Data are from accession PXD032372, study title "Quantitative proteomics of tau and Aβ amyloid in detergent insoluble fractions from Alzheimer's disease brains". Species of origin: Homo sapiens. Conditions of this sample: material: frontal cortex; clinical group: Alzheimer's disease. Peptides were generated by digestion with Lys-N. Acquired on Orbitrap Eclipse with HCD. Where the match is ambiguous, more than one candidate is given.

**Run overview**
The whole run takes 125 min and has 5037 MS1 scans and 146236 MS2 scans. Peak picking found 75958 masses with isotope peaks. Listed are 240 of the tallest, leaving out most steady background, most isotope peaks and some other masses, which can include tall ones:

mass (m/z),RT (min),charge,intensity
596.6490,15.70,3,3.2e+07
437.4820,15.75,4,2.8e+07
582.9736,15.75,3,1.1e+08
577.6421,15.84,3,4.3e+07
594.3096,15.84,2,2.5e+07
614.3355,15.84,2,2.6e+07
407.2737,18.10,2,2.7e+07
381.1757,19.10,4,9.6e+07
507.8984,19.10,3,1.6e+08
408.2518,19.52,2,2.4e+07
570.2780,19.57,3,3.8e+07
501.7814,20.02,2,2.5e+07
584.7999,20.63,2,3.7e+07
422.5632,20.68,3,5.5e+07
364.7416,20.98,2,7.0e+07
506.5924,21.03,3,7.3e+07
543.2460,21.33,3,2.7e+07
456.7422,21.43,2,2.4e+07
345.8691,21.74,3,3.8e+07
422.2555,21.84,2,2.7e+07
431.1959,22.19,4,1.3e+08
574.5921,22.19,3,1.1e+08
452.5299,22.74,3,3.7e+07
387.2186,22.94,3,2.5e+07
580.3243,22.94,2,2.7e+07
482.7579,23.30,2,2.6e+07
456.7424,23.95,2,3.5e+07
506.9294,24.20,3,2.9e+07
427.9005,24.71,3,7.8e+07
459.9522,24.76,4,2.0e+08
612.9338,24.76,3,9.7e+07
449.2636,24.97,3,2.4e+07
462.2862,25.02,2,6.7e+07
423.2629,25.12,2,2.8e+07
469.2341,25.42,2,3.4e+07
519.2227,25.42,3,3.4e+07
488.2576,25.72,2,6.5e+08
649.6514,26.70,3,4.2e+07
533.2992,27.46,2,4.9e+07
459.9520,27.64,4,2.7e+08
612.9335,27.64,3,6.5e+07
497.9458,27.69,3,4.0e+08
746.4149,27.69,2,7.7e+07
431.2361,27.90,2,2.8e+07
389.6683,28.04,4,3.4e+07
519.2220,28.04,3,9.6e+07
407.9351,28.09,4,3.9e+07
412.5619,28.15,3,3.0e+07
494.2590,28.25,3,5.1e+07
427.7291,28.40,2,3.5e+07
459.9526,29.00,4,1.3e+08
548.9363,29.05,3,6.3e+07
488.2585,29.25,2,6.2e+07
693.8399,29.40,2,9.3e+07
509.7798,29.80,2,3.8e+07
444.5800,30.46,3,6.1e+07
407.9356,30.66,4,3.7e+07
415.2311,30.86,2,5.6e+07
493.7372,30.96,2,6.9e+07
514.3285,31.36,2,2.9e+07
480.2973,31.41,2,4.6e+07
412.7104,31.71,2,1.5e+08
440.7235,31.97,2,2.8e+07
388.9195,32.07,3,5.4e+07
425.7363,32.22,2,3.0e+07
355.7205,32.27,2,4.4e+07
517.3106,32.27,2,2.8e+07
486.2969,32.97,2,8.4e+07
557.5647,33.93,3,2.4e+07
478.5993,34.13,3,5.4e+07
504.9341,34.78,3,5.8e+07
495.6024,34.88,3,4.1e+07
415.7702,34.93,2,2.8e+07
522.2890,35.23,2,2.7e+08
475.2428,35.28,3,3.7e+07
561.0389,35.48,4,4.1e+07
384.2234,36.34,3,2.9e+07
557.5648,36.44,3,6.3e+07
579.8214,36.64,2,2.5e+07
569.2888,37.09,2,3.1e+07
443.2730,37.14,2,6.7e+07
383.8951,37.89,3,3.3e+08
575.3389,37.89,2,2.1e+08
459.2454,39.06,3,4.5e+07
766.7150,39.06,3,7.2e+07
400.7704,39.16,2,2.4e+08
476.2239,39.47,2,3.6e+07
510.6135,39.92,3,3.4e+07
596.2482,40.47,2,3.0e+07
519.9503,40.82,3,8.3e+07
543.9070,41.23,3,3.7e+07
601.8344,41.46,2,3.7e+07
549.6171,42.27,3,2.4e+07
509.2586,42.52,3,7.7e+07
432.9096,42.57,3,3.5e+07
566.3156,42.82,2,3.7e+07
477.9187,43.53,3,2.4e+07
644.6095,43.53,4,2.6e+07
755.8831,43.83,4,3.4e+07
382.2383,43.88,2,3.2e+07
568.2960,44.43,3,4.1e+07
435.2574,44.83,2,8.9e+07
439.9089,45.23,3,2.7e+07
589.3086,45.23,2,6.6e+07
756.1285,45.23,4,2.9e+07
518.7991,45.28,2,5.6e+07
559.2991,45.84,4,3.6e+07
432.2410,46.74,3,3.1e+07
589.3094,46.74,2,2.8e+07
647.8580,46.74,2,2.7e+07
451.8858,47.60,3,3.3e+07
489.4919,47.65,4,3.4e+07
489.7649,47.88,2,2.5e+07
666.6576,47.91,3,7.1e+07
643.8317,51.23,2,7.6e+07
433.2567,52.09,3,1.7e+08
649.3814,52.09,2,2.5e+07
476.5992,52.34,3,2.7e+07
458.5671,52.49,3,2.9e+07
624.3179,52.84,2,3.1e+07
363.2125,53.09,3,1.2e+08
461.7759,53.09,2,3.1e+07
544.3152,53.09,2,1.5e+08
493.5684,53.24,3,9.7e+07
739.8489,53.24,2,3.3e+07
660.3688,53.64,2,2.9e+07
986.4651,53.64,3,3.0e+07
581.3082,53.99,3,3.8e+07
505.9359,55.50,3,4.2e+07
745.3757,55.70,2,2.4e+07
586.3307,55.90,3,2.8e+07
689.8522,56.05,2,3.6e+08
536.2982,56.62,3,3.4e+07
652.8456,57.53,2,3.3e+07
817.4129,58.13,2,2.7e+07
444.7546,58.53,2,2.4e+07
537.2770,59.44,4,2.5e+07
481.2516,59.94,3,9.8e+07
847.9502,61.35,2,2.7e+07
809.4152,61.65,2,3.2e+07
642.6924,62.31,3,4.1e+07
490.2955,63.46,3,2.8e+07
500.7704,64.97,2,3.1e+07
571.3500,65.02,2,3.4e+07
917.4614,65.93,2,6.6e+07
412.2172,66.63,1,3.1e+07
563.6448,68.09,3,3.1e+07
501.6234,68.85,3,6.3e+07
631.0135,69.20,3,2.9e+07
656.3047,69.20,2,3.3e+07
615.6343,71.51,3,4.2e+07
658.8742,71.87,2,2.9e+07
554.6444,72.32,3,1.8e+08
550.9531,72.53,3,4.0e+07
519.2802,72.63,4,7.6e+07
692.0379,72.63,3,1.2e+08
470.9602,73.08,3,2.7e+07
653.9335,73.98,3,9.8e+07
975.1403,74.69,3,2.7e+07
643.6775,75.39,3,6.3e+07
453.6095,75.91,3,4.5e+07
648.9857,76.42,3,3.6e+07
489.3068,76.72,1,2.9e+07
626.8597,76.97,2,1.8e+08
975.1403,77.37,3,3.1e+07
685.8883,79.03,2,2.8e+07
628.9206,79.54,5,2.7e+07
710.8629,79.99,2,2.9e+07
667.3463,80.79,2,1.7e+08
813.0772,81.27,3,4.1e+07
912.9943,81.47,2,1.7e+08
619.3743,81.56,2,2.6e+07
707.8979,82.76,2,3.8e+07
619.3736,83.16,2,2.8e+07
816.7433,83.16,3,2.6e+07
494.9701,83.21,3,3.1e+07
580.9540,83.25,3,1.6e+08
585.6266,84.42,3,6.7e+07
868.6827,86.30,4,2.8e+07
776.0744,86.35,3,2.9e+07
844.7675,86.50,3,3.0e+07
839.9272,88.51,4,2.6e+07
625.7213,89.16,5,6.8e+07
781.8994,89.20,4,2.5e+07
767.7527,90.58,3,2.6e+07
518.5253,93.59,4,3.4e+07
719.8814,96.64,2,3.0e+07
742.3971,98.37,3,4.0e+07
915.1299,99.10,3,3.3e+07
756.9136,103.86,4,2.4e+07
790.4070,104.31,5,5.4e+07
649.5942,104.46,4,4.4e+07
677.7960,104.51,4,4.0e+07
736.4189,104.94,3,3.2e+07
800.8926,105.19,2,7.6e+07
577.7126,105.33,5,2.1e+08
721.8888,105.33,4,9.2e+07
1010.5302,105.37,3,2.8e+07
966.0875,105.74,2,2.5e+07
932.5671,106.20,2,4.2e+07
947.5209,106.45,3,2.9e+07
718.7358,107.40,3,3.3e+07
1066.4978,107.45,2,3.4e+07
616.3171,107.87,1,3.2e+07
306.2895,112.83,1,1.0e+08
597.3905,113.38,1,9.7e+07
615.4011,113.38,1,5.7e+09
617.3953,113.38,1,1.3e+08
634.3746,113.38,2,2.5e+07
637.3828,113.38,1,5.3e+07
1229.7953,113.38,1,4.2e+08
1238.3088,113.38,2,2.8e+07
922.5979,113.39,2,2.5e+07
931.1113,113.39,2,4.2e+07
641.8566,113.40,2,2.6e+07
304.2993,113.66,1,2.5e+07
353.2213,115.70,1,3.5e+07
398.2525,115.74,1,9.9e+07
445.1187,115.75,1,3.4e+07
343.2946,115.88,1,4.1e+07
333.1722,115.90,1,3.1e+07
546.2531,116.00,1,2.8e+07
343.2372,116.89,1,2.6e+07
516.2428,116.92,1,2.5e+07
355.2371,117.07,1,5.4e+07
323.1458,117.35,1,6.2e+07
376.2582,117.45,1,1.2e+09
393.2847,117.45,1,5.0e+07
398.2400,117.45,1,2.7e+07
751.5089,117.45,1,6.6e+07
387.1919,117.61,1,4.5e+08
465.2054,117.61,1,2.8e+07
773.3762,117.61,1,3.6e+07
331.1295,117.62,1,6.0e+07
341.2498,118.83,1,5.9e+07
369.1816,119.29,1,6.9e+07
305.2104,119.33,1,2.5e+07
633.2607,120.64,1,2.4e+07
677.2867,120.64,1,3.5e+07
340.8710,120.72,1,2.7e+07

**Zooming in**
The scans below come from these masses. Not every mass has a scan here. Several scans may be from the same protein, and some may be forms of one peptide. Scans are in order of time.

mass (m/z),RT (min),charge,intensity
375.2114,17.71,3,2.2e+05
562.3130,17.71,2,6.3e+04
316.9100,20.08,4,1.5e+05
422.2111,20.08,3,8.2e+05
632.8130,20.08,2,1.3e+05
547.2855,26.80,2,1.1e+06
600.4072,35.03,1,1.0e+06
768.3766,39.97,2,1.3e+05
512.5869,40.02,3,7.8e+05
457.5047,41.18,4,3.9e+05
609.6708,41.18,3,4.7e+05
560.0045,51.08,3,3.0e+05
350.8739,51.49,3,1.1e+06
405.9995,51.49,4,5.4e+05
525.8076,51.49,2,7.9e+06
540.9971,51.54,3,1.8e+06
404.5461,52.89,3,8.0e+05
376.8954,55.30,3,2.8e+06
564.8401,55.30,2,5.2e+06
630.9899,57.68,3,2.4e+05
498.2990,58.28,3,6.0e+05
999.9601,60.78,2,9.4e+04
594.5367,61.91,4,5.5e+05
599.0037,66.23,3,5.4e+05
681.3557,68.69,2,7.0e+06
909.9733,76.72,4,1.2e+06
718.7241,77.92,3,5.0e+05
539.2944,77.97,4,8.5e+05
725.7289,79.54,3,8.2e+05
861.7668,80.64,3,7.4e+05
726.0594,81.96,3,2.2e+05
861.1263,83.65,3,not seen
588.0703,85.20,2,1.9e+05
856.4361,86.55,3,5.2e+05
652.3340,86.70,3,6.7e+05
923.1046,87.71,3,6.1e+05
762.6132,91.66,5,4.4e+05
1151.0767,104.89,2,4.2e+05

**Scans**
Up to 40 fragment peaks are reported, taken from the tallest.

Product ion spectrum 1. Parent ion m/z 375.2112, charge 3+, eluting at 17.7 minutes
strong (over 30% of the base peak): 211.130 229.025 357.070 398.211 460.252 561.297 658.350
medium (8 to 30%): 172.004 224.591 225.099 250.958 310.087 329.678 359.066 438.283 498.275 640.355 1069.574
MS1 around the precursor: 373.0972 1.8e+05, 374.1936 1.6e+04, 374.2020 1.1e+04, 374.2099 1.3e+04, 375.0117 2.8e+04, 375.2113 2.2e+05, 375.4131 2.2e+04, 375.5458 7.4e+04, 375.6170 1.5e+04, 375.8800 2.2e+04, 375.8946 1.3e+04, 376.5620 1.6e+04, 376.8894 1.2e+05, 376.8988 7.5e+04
Peak assignments:
y4 460.252
y5 561.297
y6 658.350
y6(2+) 329.678
y7(2+) 398.211
y9(2+) 498.275
int. SH 225.099
Match: KLSHPTTSRP (99%)
Protein: SH3 domain-containing kinase-binding protein 1 (SH3KBP1, Q96B97)

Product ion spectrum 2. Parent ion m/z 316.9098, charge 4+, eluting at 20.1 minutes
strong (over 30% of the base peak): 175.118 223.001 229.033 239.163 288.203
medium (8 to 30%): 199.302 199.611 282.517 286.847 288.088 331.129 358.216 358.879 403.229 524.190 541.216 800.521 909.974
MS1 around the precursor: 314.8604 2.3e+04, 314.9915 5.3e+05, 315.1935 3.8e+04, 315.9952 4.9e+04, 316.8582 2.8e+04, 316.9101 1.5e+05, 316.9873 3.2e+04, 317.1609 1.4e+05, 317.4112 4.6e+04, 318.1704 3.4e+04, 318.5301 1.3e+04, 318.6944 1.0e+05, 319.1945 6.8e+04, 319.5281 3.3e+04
Peak assignments:
y1 175.118
y2 288.203
y3 403.229
b4 541.216
b4-NH3 524.190
b5-NH3(2+) 331.129
Match: KC(cam)DHHIADLR (90%)
Protein: Growth arrest-specific protein 7 (GAS7, O60861)

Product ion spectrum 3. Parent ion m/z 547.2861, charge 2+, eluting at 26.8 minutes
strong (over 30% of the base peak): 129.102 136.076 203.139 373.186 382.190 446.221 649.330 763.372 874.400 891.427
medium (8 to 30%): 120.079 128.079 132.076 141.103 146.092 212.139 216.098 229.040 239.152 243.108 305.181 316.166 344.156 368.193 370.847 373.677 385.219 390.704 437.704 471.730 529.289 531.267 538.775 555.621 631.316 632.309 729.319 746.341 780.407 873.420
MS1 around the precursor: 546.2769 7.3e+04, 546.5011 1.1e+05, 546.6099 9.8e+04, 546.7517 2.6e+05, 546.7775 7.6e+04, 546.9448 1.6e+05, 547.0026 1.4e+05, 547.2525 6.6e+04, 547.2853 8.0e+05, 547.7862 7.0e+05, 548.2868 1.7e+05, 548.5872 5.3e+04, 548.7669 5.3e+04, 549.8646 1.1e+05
Peak assignments:
y2 203.139
b3 385.219
b5 649.330
b6 763.372
b6(2+) 382.190
b7 891.427
b7(2+) 446.221
b2-H2O 239.152
b3-NH3 368.193
b5-H2O 631.316
b5-NH3 632.309
b5-H2O(2+) 316.166
b6-NH3 746.341
b6-H2O(2+) 373.186
b6-NH3(2+) 373.677
b7-H2O 873.420
b7-NH3 874.400
b7-NH3(2+) 437.704
prec-NH3(2+) 538.775
int. TN 216.098
int. NQ 243.108
int. TNQ 344.156
Imm-Y 136.076
Match: KQQYTNQLA (98%)
Protein: Syntaxin-7 (STX7, O15400)

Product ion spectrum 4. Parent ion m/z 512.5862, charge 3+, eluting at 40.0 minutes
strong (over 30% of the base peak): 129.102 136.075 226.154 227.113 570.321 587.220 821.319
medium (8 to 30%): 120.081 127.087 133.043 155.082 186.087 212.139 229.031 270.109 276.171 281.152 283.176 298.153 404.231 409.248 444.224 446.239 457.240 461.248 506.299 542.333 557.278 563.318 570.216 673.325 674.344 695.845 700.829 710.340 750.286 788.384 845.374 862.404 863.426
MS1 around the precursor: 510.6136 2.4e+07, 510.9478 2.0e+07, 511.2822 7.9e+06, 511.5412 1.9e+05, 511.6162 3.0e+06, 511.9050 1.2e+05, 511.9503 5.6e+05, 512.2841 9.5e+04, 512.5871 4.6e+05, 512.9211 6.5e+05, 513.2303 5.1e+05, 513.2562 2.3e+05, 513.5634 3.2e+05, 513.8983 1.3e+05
Peak assignments:
y2 281.152
y3 409.248
y4 506.299
y5 563.318
y8 863.426
b2 276.171
b3 404.231
b4 461.248
b6 673.325
b8 845.374
y6-NH3 674.344
b4-NH3 444.224
b13-H2O(2+) 700.829
int. GPD 270.109
int. GPK 283.176
int. GPKY 446.239
int. PDN(deam)GQG 570.216
Imm-F 120.081
Imm-Y 136.075
Match: KFQGPDN(deam)GQGPKYV (95%)
Protein: Thioredoxin-like protein 1 (TXNL1, O43396)

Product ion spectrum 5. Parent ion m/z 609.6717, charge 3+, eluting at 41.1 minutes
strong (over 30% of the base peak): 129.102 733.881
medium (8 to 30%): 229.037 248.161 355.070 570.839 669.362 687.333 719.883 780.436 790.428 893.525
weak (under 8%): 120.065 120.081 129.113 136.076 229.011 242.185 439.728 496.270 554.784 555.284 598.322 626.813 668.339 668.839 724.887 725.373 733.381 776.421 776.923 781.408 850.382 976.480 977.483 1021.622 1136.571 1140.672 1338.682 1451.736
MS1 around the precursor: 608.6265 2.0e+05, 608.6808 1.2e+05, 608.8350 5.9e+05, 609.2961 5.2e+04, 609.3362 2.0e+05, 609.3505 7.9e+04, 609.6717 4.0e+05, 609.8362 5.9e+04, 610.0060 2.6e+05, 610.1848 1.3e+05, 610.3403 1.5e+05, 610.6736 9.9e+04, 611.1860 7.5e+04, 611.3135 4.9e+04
Peak assignments:
y1 120.065
y2 248.161
y10 1140.672
y10(2+) 570.839
b6 687.333
b12(2+) 669.362
b13(2+) 733.881
b14(2+) 790.428
b5-NH3 555.284
b13-H2O(2+) 724.887
b13-NH3(2+) 725.373
b14-H2O(2+) 781.408
Imm-R 129.113
Match: KSLDQDPVVRAQEIKT (90%)
Protein: Heat shock protein 105 kDa (HSPH1, Q92598)

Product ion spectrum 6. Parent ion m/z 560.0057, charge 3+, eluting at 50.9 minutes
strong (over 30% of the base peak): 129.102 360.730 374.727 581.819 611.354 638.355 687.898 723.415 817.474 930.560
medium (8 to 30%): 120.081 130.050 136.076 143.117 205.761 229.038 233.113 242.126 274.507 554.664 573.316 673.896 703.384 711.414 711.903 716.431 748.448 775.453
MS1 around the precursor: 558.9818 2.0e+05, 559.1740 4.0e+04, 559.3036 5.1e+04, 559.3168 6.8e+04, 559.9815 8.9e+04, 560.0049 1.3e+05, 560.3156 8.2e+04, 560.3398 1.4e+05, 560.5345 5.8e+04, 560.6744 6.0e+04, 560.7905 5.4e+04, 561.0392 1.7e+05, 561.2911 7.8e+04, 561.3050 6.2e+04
Peak assignments:
y6 716.431
y7 817.474
y8 930.560
y10(2+) 611.354
y12(2+) 711.414
y13(2+) 775.453
b2(2+) 129.102
b6 748.448
b6(2+) 374.727
Match: KKSIPH(cam)ITSDRLLI (40%)
Protein: Dihydropyrimidinase-related protein 1 (CRMP1, Q14194), if the peptide is right

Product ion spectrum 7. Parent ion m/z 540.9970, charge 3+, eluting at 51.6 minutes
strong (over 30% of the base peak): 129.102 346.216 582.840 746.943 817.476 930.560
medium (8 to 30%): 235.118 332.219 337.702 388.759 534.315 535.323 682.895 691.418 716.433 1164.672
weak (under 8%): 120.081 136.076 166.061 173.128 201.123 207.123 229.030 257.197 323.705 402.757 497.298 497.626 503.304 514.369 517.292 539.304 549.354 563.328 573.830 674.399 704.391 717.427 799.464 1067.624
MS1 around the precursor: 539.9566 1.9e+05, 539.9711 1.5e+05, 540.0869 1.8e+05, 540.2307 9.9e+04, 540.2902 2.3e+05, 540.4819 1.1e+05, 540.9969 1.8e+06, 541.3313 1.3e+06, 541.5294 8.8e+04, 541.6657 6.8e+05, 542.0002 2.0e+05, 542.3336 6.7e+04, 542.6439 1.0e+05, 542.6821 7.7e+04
Peak assignments:
y4 514.369
y6 716.433
y7 817.476
y8 930.560
y9 1067.624
y9(2+) 534.315
y10 1164.672
y10(2+) 582.840
y12(2+) 682.895
y13(2+) 746.943
b2 257.197
b2(2+) 129.102
b6 691.418
b6(2+) 346.216
b7(2+) 402.757
y7-H2O 799.464
y10-H2O(2+) 573.830
b6-NH3 674.399
b6-NH3(2+) 337.702
prec-NH3(3+) 535.323
int. SI-CO 173.128
int. SI 201.123
int. PH-CO 207.123
int. PH 235.118
Match: KKSIPHITSDRLLI (99%)
Protein: Dihydropyrimidinase-related protein 1 (CRMP1, Q14194)

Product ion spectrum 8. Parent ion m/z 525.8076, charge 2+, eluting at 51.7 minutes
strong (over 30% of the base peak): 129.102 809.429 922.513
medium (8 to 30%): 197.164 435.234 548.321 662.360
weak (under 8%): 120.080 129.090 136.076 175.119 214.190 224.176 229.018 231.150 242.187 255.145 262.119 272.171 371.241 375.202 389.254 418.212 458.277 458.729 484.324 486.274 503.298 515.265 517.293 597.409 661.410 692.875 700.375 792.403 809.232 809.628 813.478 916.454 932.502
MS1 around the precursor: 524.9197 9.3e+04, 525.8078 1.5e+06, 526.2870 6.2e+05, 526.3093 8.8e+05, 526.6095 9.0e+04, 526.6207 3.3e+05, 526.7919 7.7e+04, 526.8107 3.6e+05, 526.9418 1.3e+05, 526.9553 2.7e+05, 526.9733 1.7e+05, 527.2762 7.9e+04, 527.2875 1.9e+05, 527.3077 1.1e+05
Peak assignments:
y1 175.119
y2 272.171
y3 435.234
y4 548.321
y5 662.360
y6 809.429
y7 922.513
b2 242.187
b3 389.254
b4 503.298
y2-NH3 255.145
y3-NH3 418.212
y6-NH3 792.403
b2-H2O 224.176
b3-H2O 371.241
b4-NH3 486.274
a2 214.190
prec-NH3(2+) 517.293
int. FN 262.119
int. IFN 375.202
Imm-F 120.080
Imm-Y 136.076
Match: KIFNLYPR (99%)
Protein: Dihydropyrimidinase-related protein 1 (CRMP1, Q14194) (or a close relative)

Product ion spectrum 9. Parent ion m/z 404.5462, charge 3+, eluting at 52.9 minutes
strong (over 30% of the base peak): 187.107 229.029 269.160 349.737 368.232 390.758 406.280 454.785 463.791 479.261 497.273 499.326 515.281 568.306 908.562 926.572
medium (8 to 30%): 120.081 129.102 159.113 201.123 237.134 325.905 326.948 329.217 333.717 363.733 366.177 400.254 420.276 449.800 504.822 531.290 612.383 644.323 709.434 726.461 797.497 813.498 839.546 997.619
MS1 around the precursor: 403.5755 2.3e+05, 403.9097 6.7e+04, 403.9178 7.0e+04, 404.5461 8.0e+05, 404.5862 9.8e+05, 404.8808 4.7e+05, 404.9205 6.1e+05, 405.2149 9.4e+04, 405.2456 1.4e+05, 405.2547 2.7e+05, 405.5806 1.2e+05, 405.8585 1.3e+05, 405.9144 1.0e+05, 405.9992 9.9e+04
Peak assignments:
y2 269.160
y3 368.232
y4 497.273
y5 568.306
b3 329.217
b4 400.254
b5 515.281
b6 644.323
y4-H2O 479.261
int. EVH 366.177
Match: KSLADEAEVHL (99%)
Protein: Growth arrest-specific protein 7 (GAS7, O60861)

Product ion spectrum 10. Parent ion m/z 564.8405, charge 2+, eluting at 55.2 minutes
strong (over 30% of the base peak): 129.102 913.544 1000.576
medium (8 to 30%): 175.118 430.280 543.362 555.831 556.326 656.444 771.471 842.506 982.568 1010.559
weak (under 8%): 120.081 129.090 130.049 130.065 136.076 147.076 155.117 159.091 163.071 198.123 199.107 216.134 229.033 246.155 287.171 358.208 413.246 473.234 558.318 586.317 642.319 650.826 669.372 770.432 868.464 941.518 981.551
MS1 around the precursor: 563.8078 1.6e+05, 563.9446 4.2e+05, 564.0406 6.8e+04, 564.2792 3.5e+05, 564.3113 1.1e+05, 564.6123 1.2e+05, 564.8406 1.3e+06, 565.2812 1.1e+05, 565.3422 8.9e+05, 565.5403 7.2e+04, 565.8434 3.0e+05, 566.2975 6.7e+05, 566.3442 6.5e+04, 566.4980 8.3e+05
Peak assignments:
y1 175.118
y2 246.155
y4 430.280
y5 543.362
y6 656.444
y7 771.471
y8 842.506
y9 913.544
y10 1000.576
b2 216.134
b3 287.171
b4 358.208
b5 473.234
b6 586.317
b8 770.432
y4-NH3 413.246
y10-H2O 982.568
b2-H2O 198.123
b2-NH3 199.107
prec-H2O(2+) 555.831
prec-NH3(2+) 556.326
Match: KSAADIIALAR (99%)
Protein: Dihydropyrimidinase-related protein 1 (CRMP1, Q14194)

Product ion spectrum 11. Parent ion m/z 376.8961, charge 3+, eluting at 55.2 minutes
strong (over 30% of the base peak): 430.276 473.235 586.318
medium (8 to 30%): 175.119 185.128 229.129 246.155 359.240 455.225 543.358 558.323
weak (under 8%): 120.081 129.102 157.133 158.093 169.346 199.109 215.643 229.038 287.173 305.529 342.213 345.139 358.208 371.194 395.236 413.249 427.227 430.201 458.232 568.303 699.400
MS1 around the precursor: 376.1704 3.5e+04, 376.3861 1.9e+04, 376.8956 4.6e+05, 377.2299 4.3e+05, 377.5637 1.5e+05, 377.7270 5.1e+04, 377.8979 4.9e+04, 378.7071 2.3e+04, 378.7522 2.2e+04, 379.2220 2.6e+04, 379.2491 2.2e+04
Same neutral mass as scan 10, at another charge and at about the same time. The peaks in common include scan 10's b3, b4, b5, b6, y1, y2, y4 and y5.
Peak assignments:
y1 175.119
y2 246.155
y3 359.240
y4 430.276
y4(2+) 215.643
y5 543.358
b3 287.173
b4 358.208
b5 473.235
b6 586.318
b7 699.400
y1-NH3 158.093
y2-NH3 229.129
y3-NH3 342.213
y4-NH3 413.249
b2-NH3 199.109
b5-H2O 455.225
b6-H2O 568.303
a6 558.323
int. IA-CO 157.133
int. IA 185.128
int. SAAD 345.139
int. AADI 371.194
Match: KSAADIIALAR (99%)
Protein: Dihydropyrimidinase-related protein 1 (CRMP1, Q14194)

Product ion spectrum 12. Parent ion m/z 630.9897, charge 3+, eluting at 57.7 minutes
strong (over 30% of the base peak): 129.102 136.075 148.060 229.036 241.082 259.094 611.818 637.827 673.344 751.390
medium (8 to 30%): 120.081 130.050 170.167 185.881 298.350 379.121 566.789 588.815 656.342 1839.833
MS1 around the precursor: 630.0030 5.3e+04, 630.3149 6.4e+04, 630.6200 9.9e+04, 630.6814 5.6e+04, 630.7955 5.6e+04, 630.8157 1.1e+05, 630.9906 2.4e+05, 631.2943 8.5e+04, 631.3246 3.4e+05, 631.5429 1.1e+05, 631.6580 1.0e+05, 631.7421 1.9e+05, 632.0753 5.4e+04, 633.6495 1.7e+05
Peak assignments:
y1 148.060
b11(2+) 637.827
b12(2+) 673.344
b14(2+) 751.390
y1-H2O 130.050
y2-H2O 259.094
Imm-Y 136.075
Match: KVRIDQYQGADAVGLEE (90%)
Protein: Thioredoxin-like protein 1 (TXNL1, O43396)

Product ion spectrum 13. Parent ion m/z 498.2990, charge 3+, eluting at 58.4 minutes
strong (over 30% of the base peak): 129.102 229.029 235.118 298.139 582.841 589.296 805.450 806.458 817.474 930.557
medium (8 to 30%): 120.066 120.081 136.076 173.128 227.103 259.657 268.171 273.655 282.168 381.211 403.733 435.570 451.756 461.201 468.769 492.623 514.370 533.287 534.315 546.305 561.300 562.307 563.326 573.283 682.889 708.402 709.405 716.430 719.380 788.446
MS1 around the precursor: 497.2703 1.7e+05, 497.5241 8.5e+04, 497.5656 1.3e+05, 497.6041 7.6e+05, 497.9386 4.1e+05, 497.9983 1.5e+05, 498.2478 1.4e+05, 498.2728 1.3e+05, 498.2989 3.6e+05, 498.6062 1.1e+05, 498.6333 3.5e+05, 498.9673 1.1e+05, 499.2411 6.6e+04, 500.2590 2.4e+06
Compared with scan 7, the neutral mass is about 128.09 Da lighter. Recurring here: scan 7's y4, y6, y7, y8, y9(2+), y10(2+) and y12(2+). Moved by the same mass, divided by the ion's charge: scan 7's b6 to 563.326 (b5 here), b6(2+) to 282.168 (b5(2+) here).
Peak assignments:
y4 514.370
y6 716.430
y7 817.474
y8 930.557
y9(2+) 534.315
y10(2+) 582.841
y12(2+) 682.889
b5 563.326
b5(2+) 282.168
b5-NH3 546.305
b5-NH3(2+) 273.655
prec-NH3(3+) 492.623
Match: KSIPHITSDRLLI (99%)
Protein: Dihydropyrimidinase-related protein 1 (CRMP1, Q14194)

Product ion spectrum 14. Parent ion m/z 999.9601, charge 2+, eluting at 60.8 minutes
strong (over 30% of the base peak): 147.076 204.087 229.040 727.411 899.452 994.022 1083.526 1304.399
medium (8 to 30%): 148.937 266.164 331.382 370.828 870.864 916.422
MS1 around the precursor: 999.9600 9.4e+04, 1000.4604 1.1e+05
Peak assignments:
y1 147.076
b7 727.411
b9 899.452
b11 1083.526
Match: KELGGLEGDPSPEEDEGIQ (60%)
Protein: Protein canopy homolog 3 (CNPY3, Q9BT09), if the peptide is right

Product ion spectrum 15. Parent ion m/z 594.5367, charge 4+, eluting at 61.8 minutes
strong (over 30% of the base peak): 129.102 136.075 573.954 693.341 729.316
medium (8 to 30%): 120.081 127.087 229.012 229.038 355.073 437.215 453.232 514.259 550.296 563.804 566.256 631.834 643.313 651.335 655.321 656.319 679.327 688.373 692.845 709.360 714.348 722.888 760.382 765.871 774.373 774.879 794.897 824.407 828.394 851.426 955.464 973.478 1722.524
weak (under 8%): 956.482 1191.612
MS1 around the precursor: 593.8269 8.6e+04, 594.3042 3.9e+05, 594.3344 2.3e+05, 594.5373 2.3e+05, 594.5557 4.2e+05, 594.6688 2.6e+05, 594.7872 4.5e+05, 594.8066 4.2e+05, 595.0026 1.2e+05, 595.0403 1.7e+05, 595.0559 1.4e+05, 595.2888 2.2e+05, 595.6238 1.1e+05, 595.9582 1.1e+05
Peak assignments:
y3 437.215
y4 566.256
y5 729.316
y6 828.394
b5 643.313
b6 714.348
b8 956.482
b9(2+) 514.259
b10(2+) 563.804
b12(2+) 692.845
b13(2+) 774.373
b13-NH3(2+) 765.871
Imm-F 120.081
Imm-Y 136.075
b12(2+) iso1 693.341
Match: KERNDAKNAVEEYVYEFRD (99%)
Protein: Heat shock protein 105 kDa (HSPH1, Q92598)

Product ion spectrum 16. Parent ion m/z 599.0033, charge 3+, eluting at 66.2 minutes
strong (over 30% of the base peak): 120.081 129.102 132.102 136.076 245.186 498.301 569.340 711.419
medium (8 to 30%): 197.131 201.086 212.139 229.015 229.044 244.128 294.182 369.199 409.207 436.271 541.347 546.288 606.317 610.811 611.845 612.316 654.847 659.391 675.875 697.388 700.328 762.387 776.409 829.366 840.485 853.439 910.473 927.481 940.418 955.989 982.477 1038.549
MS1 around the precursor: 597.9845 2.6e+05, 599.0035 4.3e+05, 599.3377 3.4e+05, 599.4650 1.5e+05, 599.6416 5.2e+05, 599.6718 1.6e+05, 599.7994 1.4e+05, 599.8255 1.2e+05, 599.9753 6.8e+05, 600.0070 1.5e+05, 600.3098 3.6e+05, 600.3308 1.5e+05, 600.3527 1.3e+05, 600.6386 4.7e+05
Peak assignments:
y1 132.102
y2 245.186
b5 498.301
b6 569.340
b9 910.473
b10 1038.549
b12(2+) 611.845
b13(2+) 675.875
y13-NH3(2+) 697.388
b11-H2O(2+) 546.288
a6 541.347
Match: KAQGIAPEDKAIQAELL (99%)
Protein: Peptidyl-prolyl cis-trans isomerase D (PPID, Q08752)

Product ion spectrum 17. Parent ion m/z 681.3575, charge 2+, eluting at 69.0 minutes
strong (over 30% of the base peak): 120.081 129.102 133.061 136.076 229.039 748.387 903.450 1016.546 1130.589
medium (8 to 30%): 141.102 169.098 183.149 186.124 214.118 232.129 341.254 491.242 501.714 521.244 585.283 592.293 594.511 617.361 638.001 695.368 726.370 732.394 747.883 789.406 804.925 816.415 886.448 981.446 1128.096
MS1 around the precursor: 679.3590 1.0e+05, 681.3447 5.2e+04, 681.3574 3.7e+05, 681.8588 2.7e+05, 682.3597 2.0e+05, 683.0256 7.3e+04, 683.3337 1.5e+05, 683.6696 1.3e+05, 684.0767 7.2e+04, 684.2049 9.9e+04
Peak assignments:
y1 133.061
y2 232.129
b3 341.254
b5 617.361
b6 732.394
b7 789.406
b8 903.450
b9 1016.546
b10 1130.589
y2-H2O 214.118
b8-NH3 886.448
Imm-F 120.081
Match: KIVFEDGNINVN (99%)
Protein: Dihydropyrimidinase-related protein 1 (CRMP1, Q14194)

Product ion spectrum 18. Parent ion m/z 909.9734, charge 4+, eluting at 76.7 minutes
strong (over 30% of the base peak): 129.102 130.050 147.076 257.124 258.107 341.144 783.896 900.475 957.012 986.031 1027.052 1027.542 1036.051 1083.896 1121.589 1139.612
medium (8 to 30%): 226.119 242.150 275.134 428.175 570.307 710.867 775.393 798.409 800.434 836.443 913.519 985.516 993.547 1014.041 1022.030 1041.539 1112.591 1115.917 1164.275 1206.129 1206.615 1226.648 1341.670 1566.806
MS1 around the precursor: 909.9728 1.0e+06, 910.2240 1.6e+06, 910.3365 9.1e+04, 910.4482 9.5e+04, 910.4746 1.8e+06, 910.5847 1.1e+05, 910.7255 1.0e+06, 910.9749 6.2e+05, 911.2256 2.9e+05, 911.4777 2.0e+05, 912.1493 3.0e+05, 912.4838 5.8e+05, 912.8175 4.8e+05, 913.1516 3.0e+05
Peak assignments:
y1 147.076
y2 275.134
y6 800.434
y7 913.519
y9 1139.612
y9(2+) 570.307
y10 1226.648
y11 1341.670
y13(2+) 783.896
b14(2+) 836.443
b15(2+) 900.475
b16(2+) 957.012
b17(2+) 985.516
b18(2+) 1036.051
b21(2+) 1206.129
b28(3+) 1083.896
b29(3+) 1121.589
b30(3+) 1164.275
y1-NH3 130.050
y2-H2O 257.124
y2-NH3 258.107
b9-H2O 1041.539
b18-H2O(2+) 1027.052
b18-NH3(2+) 1027.542
int. PQ 226.119
int. IQ 242.150
int. PQD 341.144
int. PQDS 428.175
Match: KITQC(cam)SVEIQRTLNQLGTPQDSPELRQQLQQ (90%)
Protein: Syntaxin-7 (STX7, O15400)

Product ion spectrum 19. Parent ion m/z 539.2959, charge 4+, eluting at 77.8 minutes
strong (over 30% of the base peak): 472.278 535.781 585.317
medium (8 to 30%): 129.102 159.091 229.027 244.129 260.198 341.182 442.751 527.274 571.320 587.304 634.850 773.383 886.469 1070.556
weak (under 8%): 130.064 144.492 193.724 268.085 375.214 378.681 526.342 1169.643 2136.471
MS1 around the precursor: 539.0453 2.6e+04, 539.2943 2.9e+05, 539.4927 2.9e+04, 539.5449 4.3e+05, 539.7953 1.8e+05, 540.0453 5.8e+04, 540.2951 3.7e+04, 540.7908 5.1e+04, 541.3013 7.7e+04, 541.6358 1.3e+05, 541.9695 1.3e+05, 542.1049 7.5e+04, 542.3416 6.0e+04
Peak assignments:
y2 260.198
y4 472.278
y5 587.304
y6 773.383
y7 886.469
b5 526.342
b9(2+) 442.751
b11 1070.556
b11(2+) 535.781
b12 1169.643
b12(2+) 585.317
b13(2+) 634.850
y6-NH3(2+) 378.681
b11-NH3(2+) 527.274
int. DK 244.129
int. PDK 341.182
Imm-W 159.091
Match: KGRIAVGSDADVVIWDPDKL (90%)
Protein: Dihydropyrimidinase-related protein 1 (CRMP1, Q14194)

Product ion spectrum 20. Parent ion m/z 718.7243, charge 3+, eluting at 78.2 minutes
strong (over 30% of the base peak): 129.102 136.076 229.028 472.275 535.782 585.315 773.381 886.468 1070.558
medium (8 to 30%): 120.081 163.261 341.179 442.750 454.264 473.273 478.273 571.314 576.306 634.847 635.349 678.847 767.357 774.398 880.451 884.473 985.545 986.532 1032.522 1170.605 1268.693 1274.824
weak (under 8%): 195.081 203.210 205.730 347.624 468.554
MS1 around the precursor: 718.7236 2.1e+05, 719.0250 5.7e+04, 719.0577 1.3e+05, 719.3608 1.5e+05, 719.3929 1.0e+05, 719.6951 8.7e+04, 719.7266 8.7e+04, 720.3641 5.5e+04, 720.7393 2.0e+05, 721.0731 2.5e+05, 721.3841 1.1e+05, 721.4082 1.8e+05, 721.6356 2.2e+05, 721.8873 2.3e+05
The same neutral mass as scan 19, in a different charge state and at about the same time. The peaks in common include that scan's b9(2+), b11, b11(2+), b12(2+), b13(2+), y4, y6 and y7.
Peak assignments:
y4 472.275
y6 773.381
y7 886.468
b9(2+) 442.750
b10(2+) 478.273
b11 1070.558
b11(2+) 535.782
b12(2+) 585.315
b13 1268.693
b13(2+) 634.847
y4-H2O 454.264
b12-H2O(2+) 576.306
int. PDK 341.179
b13(2+) iso1 635.349
Match: KGRIAVGSDADVVIWDPDKL (90%)
Protein: Dihydropyrimidinase-related protein 1 (CRMP1, Q14194)

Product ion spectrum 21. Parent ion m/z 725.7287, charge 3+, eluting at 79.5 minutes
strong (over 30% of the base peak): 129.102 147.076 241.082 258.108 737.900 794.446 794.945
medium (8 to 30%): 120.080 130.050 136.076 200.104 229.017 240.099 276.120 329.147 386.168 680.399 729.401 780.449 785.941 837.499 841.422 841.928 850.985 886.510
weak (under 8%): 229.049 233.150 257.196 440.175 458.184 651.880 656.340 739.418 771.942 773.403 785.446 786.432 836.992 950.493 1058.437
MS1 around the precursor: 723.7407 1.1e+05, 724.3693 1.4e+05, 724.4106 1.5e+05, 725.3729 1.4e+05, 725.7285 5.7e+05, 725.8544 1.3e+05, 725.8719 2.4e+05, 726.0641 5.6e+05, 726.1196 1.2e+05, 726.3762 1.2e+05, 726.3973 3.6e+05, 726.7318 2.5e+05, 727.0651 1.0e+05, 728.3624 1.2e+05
Peak assignments:
y1 147.076
y2 276.120
b13(2+) 651.880
b14(2+) 680.399
b15(2+) 737.900
b16(2+) 794.446
b17(2+) 850.985
b18(2+) 886.510
y1-NH3 130.050
y2-H2O 258.108
y3-H2O 386.168
y4-NH3 458.184
b15-NH3(2+) 729.401
b16-H2O(2+) 785.446
b16-NH3(2+) 785.941
int. AQ 200.104
int. AQE 329.147
b16(2+) iso1 794.945
Match: KGLGAVILVHAENGDLIAQEQ (90%)
Protein: Dihydropyrimidinase-related protein 1 (CRMP1, Q14194)

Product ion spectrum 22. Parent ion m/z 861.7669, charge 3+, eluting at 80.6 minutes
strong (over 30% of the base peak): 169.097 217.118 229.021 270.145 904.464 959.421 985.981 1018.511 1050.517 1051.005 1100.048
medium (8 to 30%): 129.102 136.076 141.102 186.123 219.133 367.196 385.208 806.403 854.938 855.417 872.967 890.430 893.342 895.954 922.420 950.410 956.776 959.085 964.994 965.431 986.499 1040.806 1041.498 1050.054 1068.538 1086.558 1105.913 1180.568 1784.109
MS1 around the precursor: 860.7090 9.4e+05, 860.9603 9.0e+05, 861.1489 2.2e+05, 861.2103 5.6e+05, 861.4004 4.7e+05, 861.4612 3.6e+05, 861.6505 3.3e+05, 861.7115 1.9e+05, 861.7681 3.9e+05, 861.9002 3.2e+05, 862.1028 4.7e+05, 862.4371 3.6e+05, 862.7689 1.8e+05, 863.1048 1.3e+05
Peak assignments:
y2 217.118
y4 385.208
b15(2+) 806.403
b16(2+) 854.938
b17(2+) 904.464
b19(2+) 1050.517
b20(2+) 1100.048
y3-H2O 270.145
y4-H2O 367.196
b17-NH3(2+) 895.954
int. PA-CO 141.102
int. PA 169.097
Imm-Y 136.076
Match: KVFGLQGVSRGM(ox)YDGPVYEVPATP (90%)
Protein: Dihydropyrimidinase-related protein 1 (CRMP1, Q14194)

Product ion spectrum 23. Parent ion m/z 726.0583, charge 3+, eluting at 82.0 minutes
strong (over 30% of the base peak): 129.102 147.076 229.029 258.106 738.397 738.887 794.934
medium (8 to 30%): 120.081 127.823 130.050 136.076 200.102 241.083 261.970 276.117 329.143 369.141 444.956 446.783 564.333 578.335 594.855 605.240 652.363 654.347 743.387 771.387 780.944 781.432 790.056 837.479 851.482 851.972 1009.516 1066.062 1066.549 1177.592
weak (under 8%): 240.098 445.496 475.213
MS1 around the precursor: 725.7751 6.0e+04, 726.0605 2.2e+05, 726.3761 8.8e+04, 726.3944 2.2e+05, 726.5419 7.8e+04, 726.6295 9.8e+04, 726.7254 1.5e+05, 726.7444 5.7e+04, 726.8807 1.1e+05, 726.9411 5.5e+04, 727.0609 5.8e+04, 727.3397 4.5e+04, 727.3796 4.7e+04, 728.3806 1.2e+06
Compared with scan 21, this peptide measures about 0.99 Da heavier. Recurring here: that scan's y1 and y2. Shifted by that mass, divided by the ion's charge: that scan's b13(2+) to 652.363, b15(2+) to 738.397, b16(2+) to 794.934, b17(2+) to 851.482.
Peak assignments:
y1 147.076
y2 276.117
y4 475.213
b12(2+) 594.855
b13(2+) 652.363
b15(2+) 738.397
b16(2+) 794.934
b17(2+) 851.482
y1-NH3 130.050
y2-H2O 258.106
int. AQE 329.143
Match: KGLGAVILVHAEN(deam)GDLIAQEQ (85%)
Protein: Dihydropyrimidinase-related protein 1 (CRMP1, Q14194)

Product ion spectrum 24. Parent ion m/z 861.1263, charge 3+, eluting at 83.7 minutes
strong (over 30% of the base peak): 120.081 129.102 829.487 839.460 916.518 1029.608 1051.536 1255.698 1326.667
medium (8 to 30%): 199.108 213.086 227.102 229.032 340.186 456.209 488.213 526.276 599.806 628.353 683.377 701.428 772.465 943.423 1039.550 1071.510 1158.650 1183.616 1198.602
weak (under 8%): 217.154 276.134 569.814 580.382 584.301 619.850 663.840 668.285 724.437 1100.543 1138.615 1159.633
Peak assignments:
y2 217.154
y7 701.428
y8 772.465
y9 829.487
y10 916.518
y11 1029.608
y12 1158.650
y13 1255.698
y13(2+) 628.353
b6 580.382
b8 724.437
b9 839.460
b11 1051.536
b11(2+) 526.276
b12 1198.602
b12(2+) 599.806
b13 1326.667
b13(2+) 663.840
y14-H2O(2+) 683.377
a2 129.102
int. PE-CO 199.108
int. DP 213.086
int. PE 227.102
int. FQ 276.134
int. PEL 340.186
int. PVGSD 456.209
int. PDFQ 488.213
Imm-F 120.081
Match: VGVKPVGSDPDFQPELSGAGSRLAVV (99%)
Protein: Thioredoxin-like protein 1 (TXNL1, O43396)

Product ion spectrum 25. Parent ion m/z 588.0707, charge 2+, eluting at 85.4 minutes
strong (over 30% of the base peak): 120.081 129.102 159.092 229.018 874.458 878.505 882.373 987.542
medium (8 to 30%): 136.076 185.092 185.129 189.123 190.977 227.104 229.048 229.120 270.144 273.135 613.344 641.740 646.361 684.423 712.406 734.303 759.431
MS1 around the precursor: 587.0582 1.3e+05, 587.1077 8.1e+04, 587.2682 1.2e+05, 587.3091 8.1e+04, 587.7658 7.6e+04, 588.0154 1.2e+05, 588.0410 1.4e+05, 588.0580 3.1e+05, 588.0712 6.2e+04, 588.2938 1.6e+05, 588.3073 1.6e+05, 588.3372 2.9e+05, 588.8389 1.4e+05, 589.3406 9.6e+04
Peak assignments: nothing assigned
Match: no peptide assigned

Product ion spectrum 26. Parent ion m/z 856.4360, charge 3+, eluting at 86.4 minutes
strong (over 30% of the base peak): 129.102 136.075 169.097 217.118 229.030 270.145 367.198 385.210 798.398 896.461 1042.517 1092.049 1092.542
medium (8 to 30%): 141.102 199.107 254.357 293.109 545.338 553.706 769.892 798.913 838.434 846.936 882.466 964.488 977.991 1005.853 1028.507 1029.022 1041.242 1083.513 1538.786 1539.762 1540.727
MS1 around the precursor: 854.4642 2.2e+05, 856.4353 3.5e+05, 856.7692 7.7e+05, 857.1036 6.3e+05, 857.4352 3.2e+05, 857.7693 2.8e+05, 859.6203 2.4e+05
Against scan 22, this peptide measures about 15.99 Da lighter. Shared peaks include that scan's y2 and y4. Shifted by that mass, divided by the ion's charge: that scan's b15(2+) to 798.398, b16(2+) to 846.936, b17(2+) to 896.461, b19(2+) to 1042.517, b20(2+) to 1092.049.
Peak assignments:
y2 217.118
y4 385.210
b5 545.338
b14 1538.786
b14(2+) 769.892
b15(2+) 798.398
b16(2+) 846.936
b17(2+) 896.461
b18(2+) 977.991
b19(2+) 1042.517
b20(2+) 1092.049
y2-H2O 199.107
y3-H2O 270.145
y4-H2O 367.198
int. PA-CO 141.102
int. PA 169.097
Imm-Y 136.075
b20(2+) iso1 1092.542
Match: KVFGLQGVSRGMYDGPVYEVPATP (90%)
Protein: Dihydropyrimidinase-related protein 1 (CRMP1, Q14194)

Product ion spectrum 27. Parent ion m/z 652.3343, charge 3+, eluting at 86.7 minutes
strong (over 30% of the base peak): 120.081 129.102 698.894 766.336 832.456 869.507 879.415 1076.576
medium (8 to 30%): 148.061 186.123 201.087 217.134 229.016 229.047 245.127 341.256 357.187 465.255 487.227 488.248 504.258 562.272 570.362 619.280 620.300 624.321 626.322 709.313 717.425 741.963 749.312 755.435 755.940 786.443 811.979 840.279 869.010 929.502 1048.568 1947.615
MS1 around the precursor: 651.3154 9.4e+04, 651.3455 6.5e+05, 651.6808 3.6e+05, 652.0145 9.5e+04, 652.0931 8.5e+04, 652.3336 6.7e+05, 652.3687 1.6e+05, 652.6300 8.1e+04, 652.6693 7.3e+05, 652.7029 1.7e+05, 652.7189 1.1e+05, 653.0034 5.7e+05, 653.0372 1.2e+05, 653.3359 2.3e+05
Peak assignments:
y1 148.061
y6 709.313
y7 766.336
y8 879.415
y10(2+) 562.272
b3 341.256
b6 570.362
b7 717.425
b8 832.456
b9 929.502
b9(2+) 465.255
b10 1076.576
y7-NH3 749.312
int. GK 186.123
int. PF-CO 217.134
int. PF 245.127
int. GGKN 357.187
Imm-F 120.081
Match: KVLGTAFDPFLGGKNFDE (99%)
Protein: Heat shock protein 105 kDa (HSPH1, Q92598)

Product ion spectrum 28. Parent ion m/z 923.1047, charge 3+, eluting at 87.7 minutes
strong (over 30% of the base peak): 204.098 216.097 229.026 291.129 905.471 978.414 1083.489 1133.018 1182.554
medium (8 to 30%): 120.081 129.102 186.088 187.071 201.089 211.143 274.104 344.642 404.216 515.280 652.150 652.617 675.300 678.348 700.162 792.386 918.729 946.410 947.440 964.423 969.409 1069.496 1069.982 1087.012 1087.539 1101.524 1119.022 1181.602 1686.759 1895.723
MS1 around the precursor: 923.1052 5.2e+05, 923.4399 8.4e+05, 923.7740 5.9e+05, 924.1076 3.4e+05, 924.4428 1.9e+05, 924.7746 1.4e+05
Peak assignments:
y2 204.098
y3 291.129
y4 404.216
b5 515.280
b6 678.348
b7 792.386
b8 905.471
b17(2+) 978.414
b19(2+) 1083.489
b20(2+) 1133.018
b21(2+) 1182.554
y2-H2O 186.088
y2-NH3 187.071
y3-NH3 274.104
b17-H2O(2+) 969.409
int. PL 211.143
int. SQ 216.097
Imm-F 120.081
Match: KSAVEYNIFEGM(ox)EC(cam)HGSPLVVISQG (90%)
Protein: Dihydropyrimidinase-related protein 1 (CRMP1, Q14194)

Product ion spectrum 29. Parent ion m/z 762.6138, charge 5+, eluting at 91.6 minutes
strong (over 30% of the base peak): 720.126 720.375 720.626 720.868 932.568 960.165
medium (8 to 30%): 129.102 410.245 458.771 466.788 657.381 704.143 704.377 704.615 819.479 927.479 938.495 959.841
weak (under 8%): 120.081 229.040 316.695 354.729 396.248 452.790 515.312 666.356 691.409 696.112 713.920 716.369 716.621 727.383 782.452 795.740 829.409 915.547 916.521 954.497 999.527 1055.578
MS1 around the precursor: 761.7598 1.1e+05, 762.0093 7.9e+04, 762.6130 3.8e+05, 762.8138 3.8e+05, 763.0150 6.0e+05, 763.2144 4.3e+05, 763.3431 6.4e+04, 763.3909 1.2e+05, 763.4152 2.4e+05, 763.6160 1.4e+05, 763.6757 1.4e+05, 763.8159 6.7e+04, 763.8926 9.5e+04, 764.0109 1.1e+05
Peak assignments: nothing assigned
Match: unidentified

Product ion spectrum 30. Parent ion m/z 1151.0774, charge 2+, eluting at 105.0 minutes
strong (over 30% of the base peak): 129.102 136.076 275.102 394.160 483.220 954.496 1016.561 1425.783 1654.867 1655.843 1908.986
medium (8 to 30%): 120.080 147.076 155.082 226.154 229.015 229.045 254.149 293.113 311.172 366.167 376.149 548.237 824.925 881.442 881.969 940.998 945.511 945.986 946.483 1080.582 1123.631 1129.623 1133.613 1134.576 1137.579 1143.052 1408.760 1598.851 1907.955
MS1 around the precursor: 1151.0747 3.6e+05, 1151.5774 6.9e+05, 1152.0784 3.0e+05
Peak assignments:
y1 147.076
y8 945.511
y9 1016.561
y10 1129.623
y13 1425.783
y16 1654.867
y19(2+) 954.496
b2 293.113
b3 394.160
b5 548.237
y13-NH3 1408.760
y19-NH3(2+) 945.986
b2-H2O 275.102
b3-H2O 376.149
a3 366.167
int. PG 155.082
int. PGV 254.149
int. PGVG 311.172
int. PGVGGD 483.220
Imm-Y 136.076
y19-NH3(2+) iso1 946.483
Match: (ac)-SYTPGVGGDPAQLAQRISSNIQ (90%)
Protein: Syntaxin-7 (STX7, O15400)

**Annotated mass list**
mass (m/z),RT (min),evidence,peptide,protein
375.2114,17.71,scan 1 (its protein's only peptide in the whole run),KLSHPTTSRP,SH3KBP1 (rests on one peptide)
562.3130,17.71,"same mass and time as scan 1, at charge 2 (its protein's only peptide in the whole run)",KLSHPTTSRP,SH3KBP1 (rests on one peptide)
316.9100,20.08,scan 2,KC(cam)DHHIADLR,GAS7
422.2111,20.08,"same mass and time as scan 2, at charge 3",KC(cam)DHHIADLR,GAS7
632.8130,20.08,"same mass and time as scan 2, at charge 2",KC(cam)DHHIADLR,GAS7
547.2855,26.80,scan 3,KQQYTNQLA,STX7
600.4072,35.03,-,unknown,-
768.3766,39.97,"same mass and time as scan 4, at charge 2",KFQGPDN(deam)GQGPKYV,TXNL1
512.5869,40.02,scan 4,KFQGPDN(deam)GQGPKYV,TXNL1
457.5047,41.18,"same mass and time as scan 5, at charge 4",KSLDQDPVVRAQEIKT,HSPH1
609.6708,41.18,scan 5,KSLDQDPVVRAQEIKT,HSPH1
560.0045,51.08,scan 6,KKSIPH(cam)ITSDRLLI (only a guess),"CRMP1, if the peptide is right"
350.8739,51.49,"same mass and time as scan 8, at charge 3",KIFNLYPR,CRMP1 (or a close relative)
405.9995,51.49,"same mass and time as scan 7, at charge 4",KKSIPHITSDRLLI,CRMP1
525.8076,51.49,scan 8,KIFNLYPR,CRMP1 (or a close relative)
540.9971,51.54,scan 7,KKSIPHITSDRLLI,CRMP1
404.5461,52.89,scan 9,KSLADEAEVHL,GAS7
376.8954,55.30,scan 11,KSAADIIALAR,CRMP1
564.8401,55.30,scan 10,KSAADIIALAR,CRMP1
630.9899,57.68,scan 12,KVRIDQYQGADAVGLEE,TXNL1
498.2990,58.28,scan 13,KSIPHITSDRLLI,CRMP1
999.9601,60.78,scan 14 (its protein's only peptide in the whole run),KELGGLEGDPSPEEDEGIQ (uncertain),"CNPY3, if the peptide is right (rests on one peptide)"
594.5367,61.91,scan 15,KERNDAKNAVEEYVYEFRD,HSPH1
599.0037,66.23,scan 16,KAQGIAPEDKAIQAELL,PPID
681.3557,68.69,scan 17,KIVFEDGNINVN,CRMP1
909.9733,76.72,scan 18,KITQC(cam)SVEIQRTLNQLGTPQDSPELRQQLQQ,STX7
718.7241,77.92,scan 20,KGRIAVGSDADVVIWDPDKL,CRMP1
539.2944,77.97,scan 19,KGRIAVGSDADVVIWDPDKL,CRMP1
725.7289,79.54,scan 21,KGLGAVILVHAENGDLIAQEQ,CRMP1
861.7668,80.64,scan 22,KVFGLQGVSRGM(ox)YDGPVYEVPATP,CRMP1
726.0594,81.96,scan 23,KGLGAVILVHAEN(deam)GDLIAQEQ,CRMP1
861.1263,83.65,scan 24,VGVKPVGSDPDFQPELSGAGSRLAVV,TXNL1
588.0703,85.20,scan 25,unknown,-
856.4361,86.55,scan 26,KVFGLQGVSRGMYDGPVYEVPATP,CRMP1
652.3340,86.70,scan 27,KVLGTAFDPFLGGKNFDE,HSPH1
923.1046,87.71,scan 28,KSAVEYNIFEGM(ox)EC(cam)HGSPLVVISQG,CRMP1
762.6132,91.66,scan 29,unknown,-
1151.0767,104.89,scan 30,(ac)-SYTPGVGGDPAQLAQRISSNIQ,STX7

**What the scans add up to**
- Scans 2 and 9: 2 peptides of Growth arrest-specific protein 7 (GAS7, O60861). These scans cover residues 280-290 and 317-326 of its 476 residues.
- Scans 3, 18 and 30: 3 peptides of Syntaxin-7 (STX7, O15400). These scans cover residues 2-63 of its 261 residues.
- Scans 4, 12 and 24: 3 peptides of Thioredoxin-like protein 1 (TXNL1, O43396). These scans cover residues 2-27, 85-101 and 181-194 of its 289 residues.
- Scans 5, 15 and 27: 3 peptides of Heat shock protein 105 kDa (HSPH1, Q92598). These scans cover residues 221-238, 629-647 and 772-787 of its 858 residues.
- Scans 7, 8, 10, 11, 13, 17, 19, 20, 21, 22, 23, 26 and 28: 9 peptides of Dihydropyrimidinase-related protein 1 (CRMP1, Q14194). These scans cover residues 6-19, 189-209, 258-268, 390-417, 426-462 and 487-510 of its 572 residues. 1 of the peptides could also come from a close relative. Scan 6 may belong here too.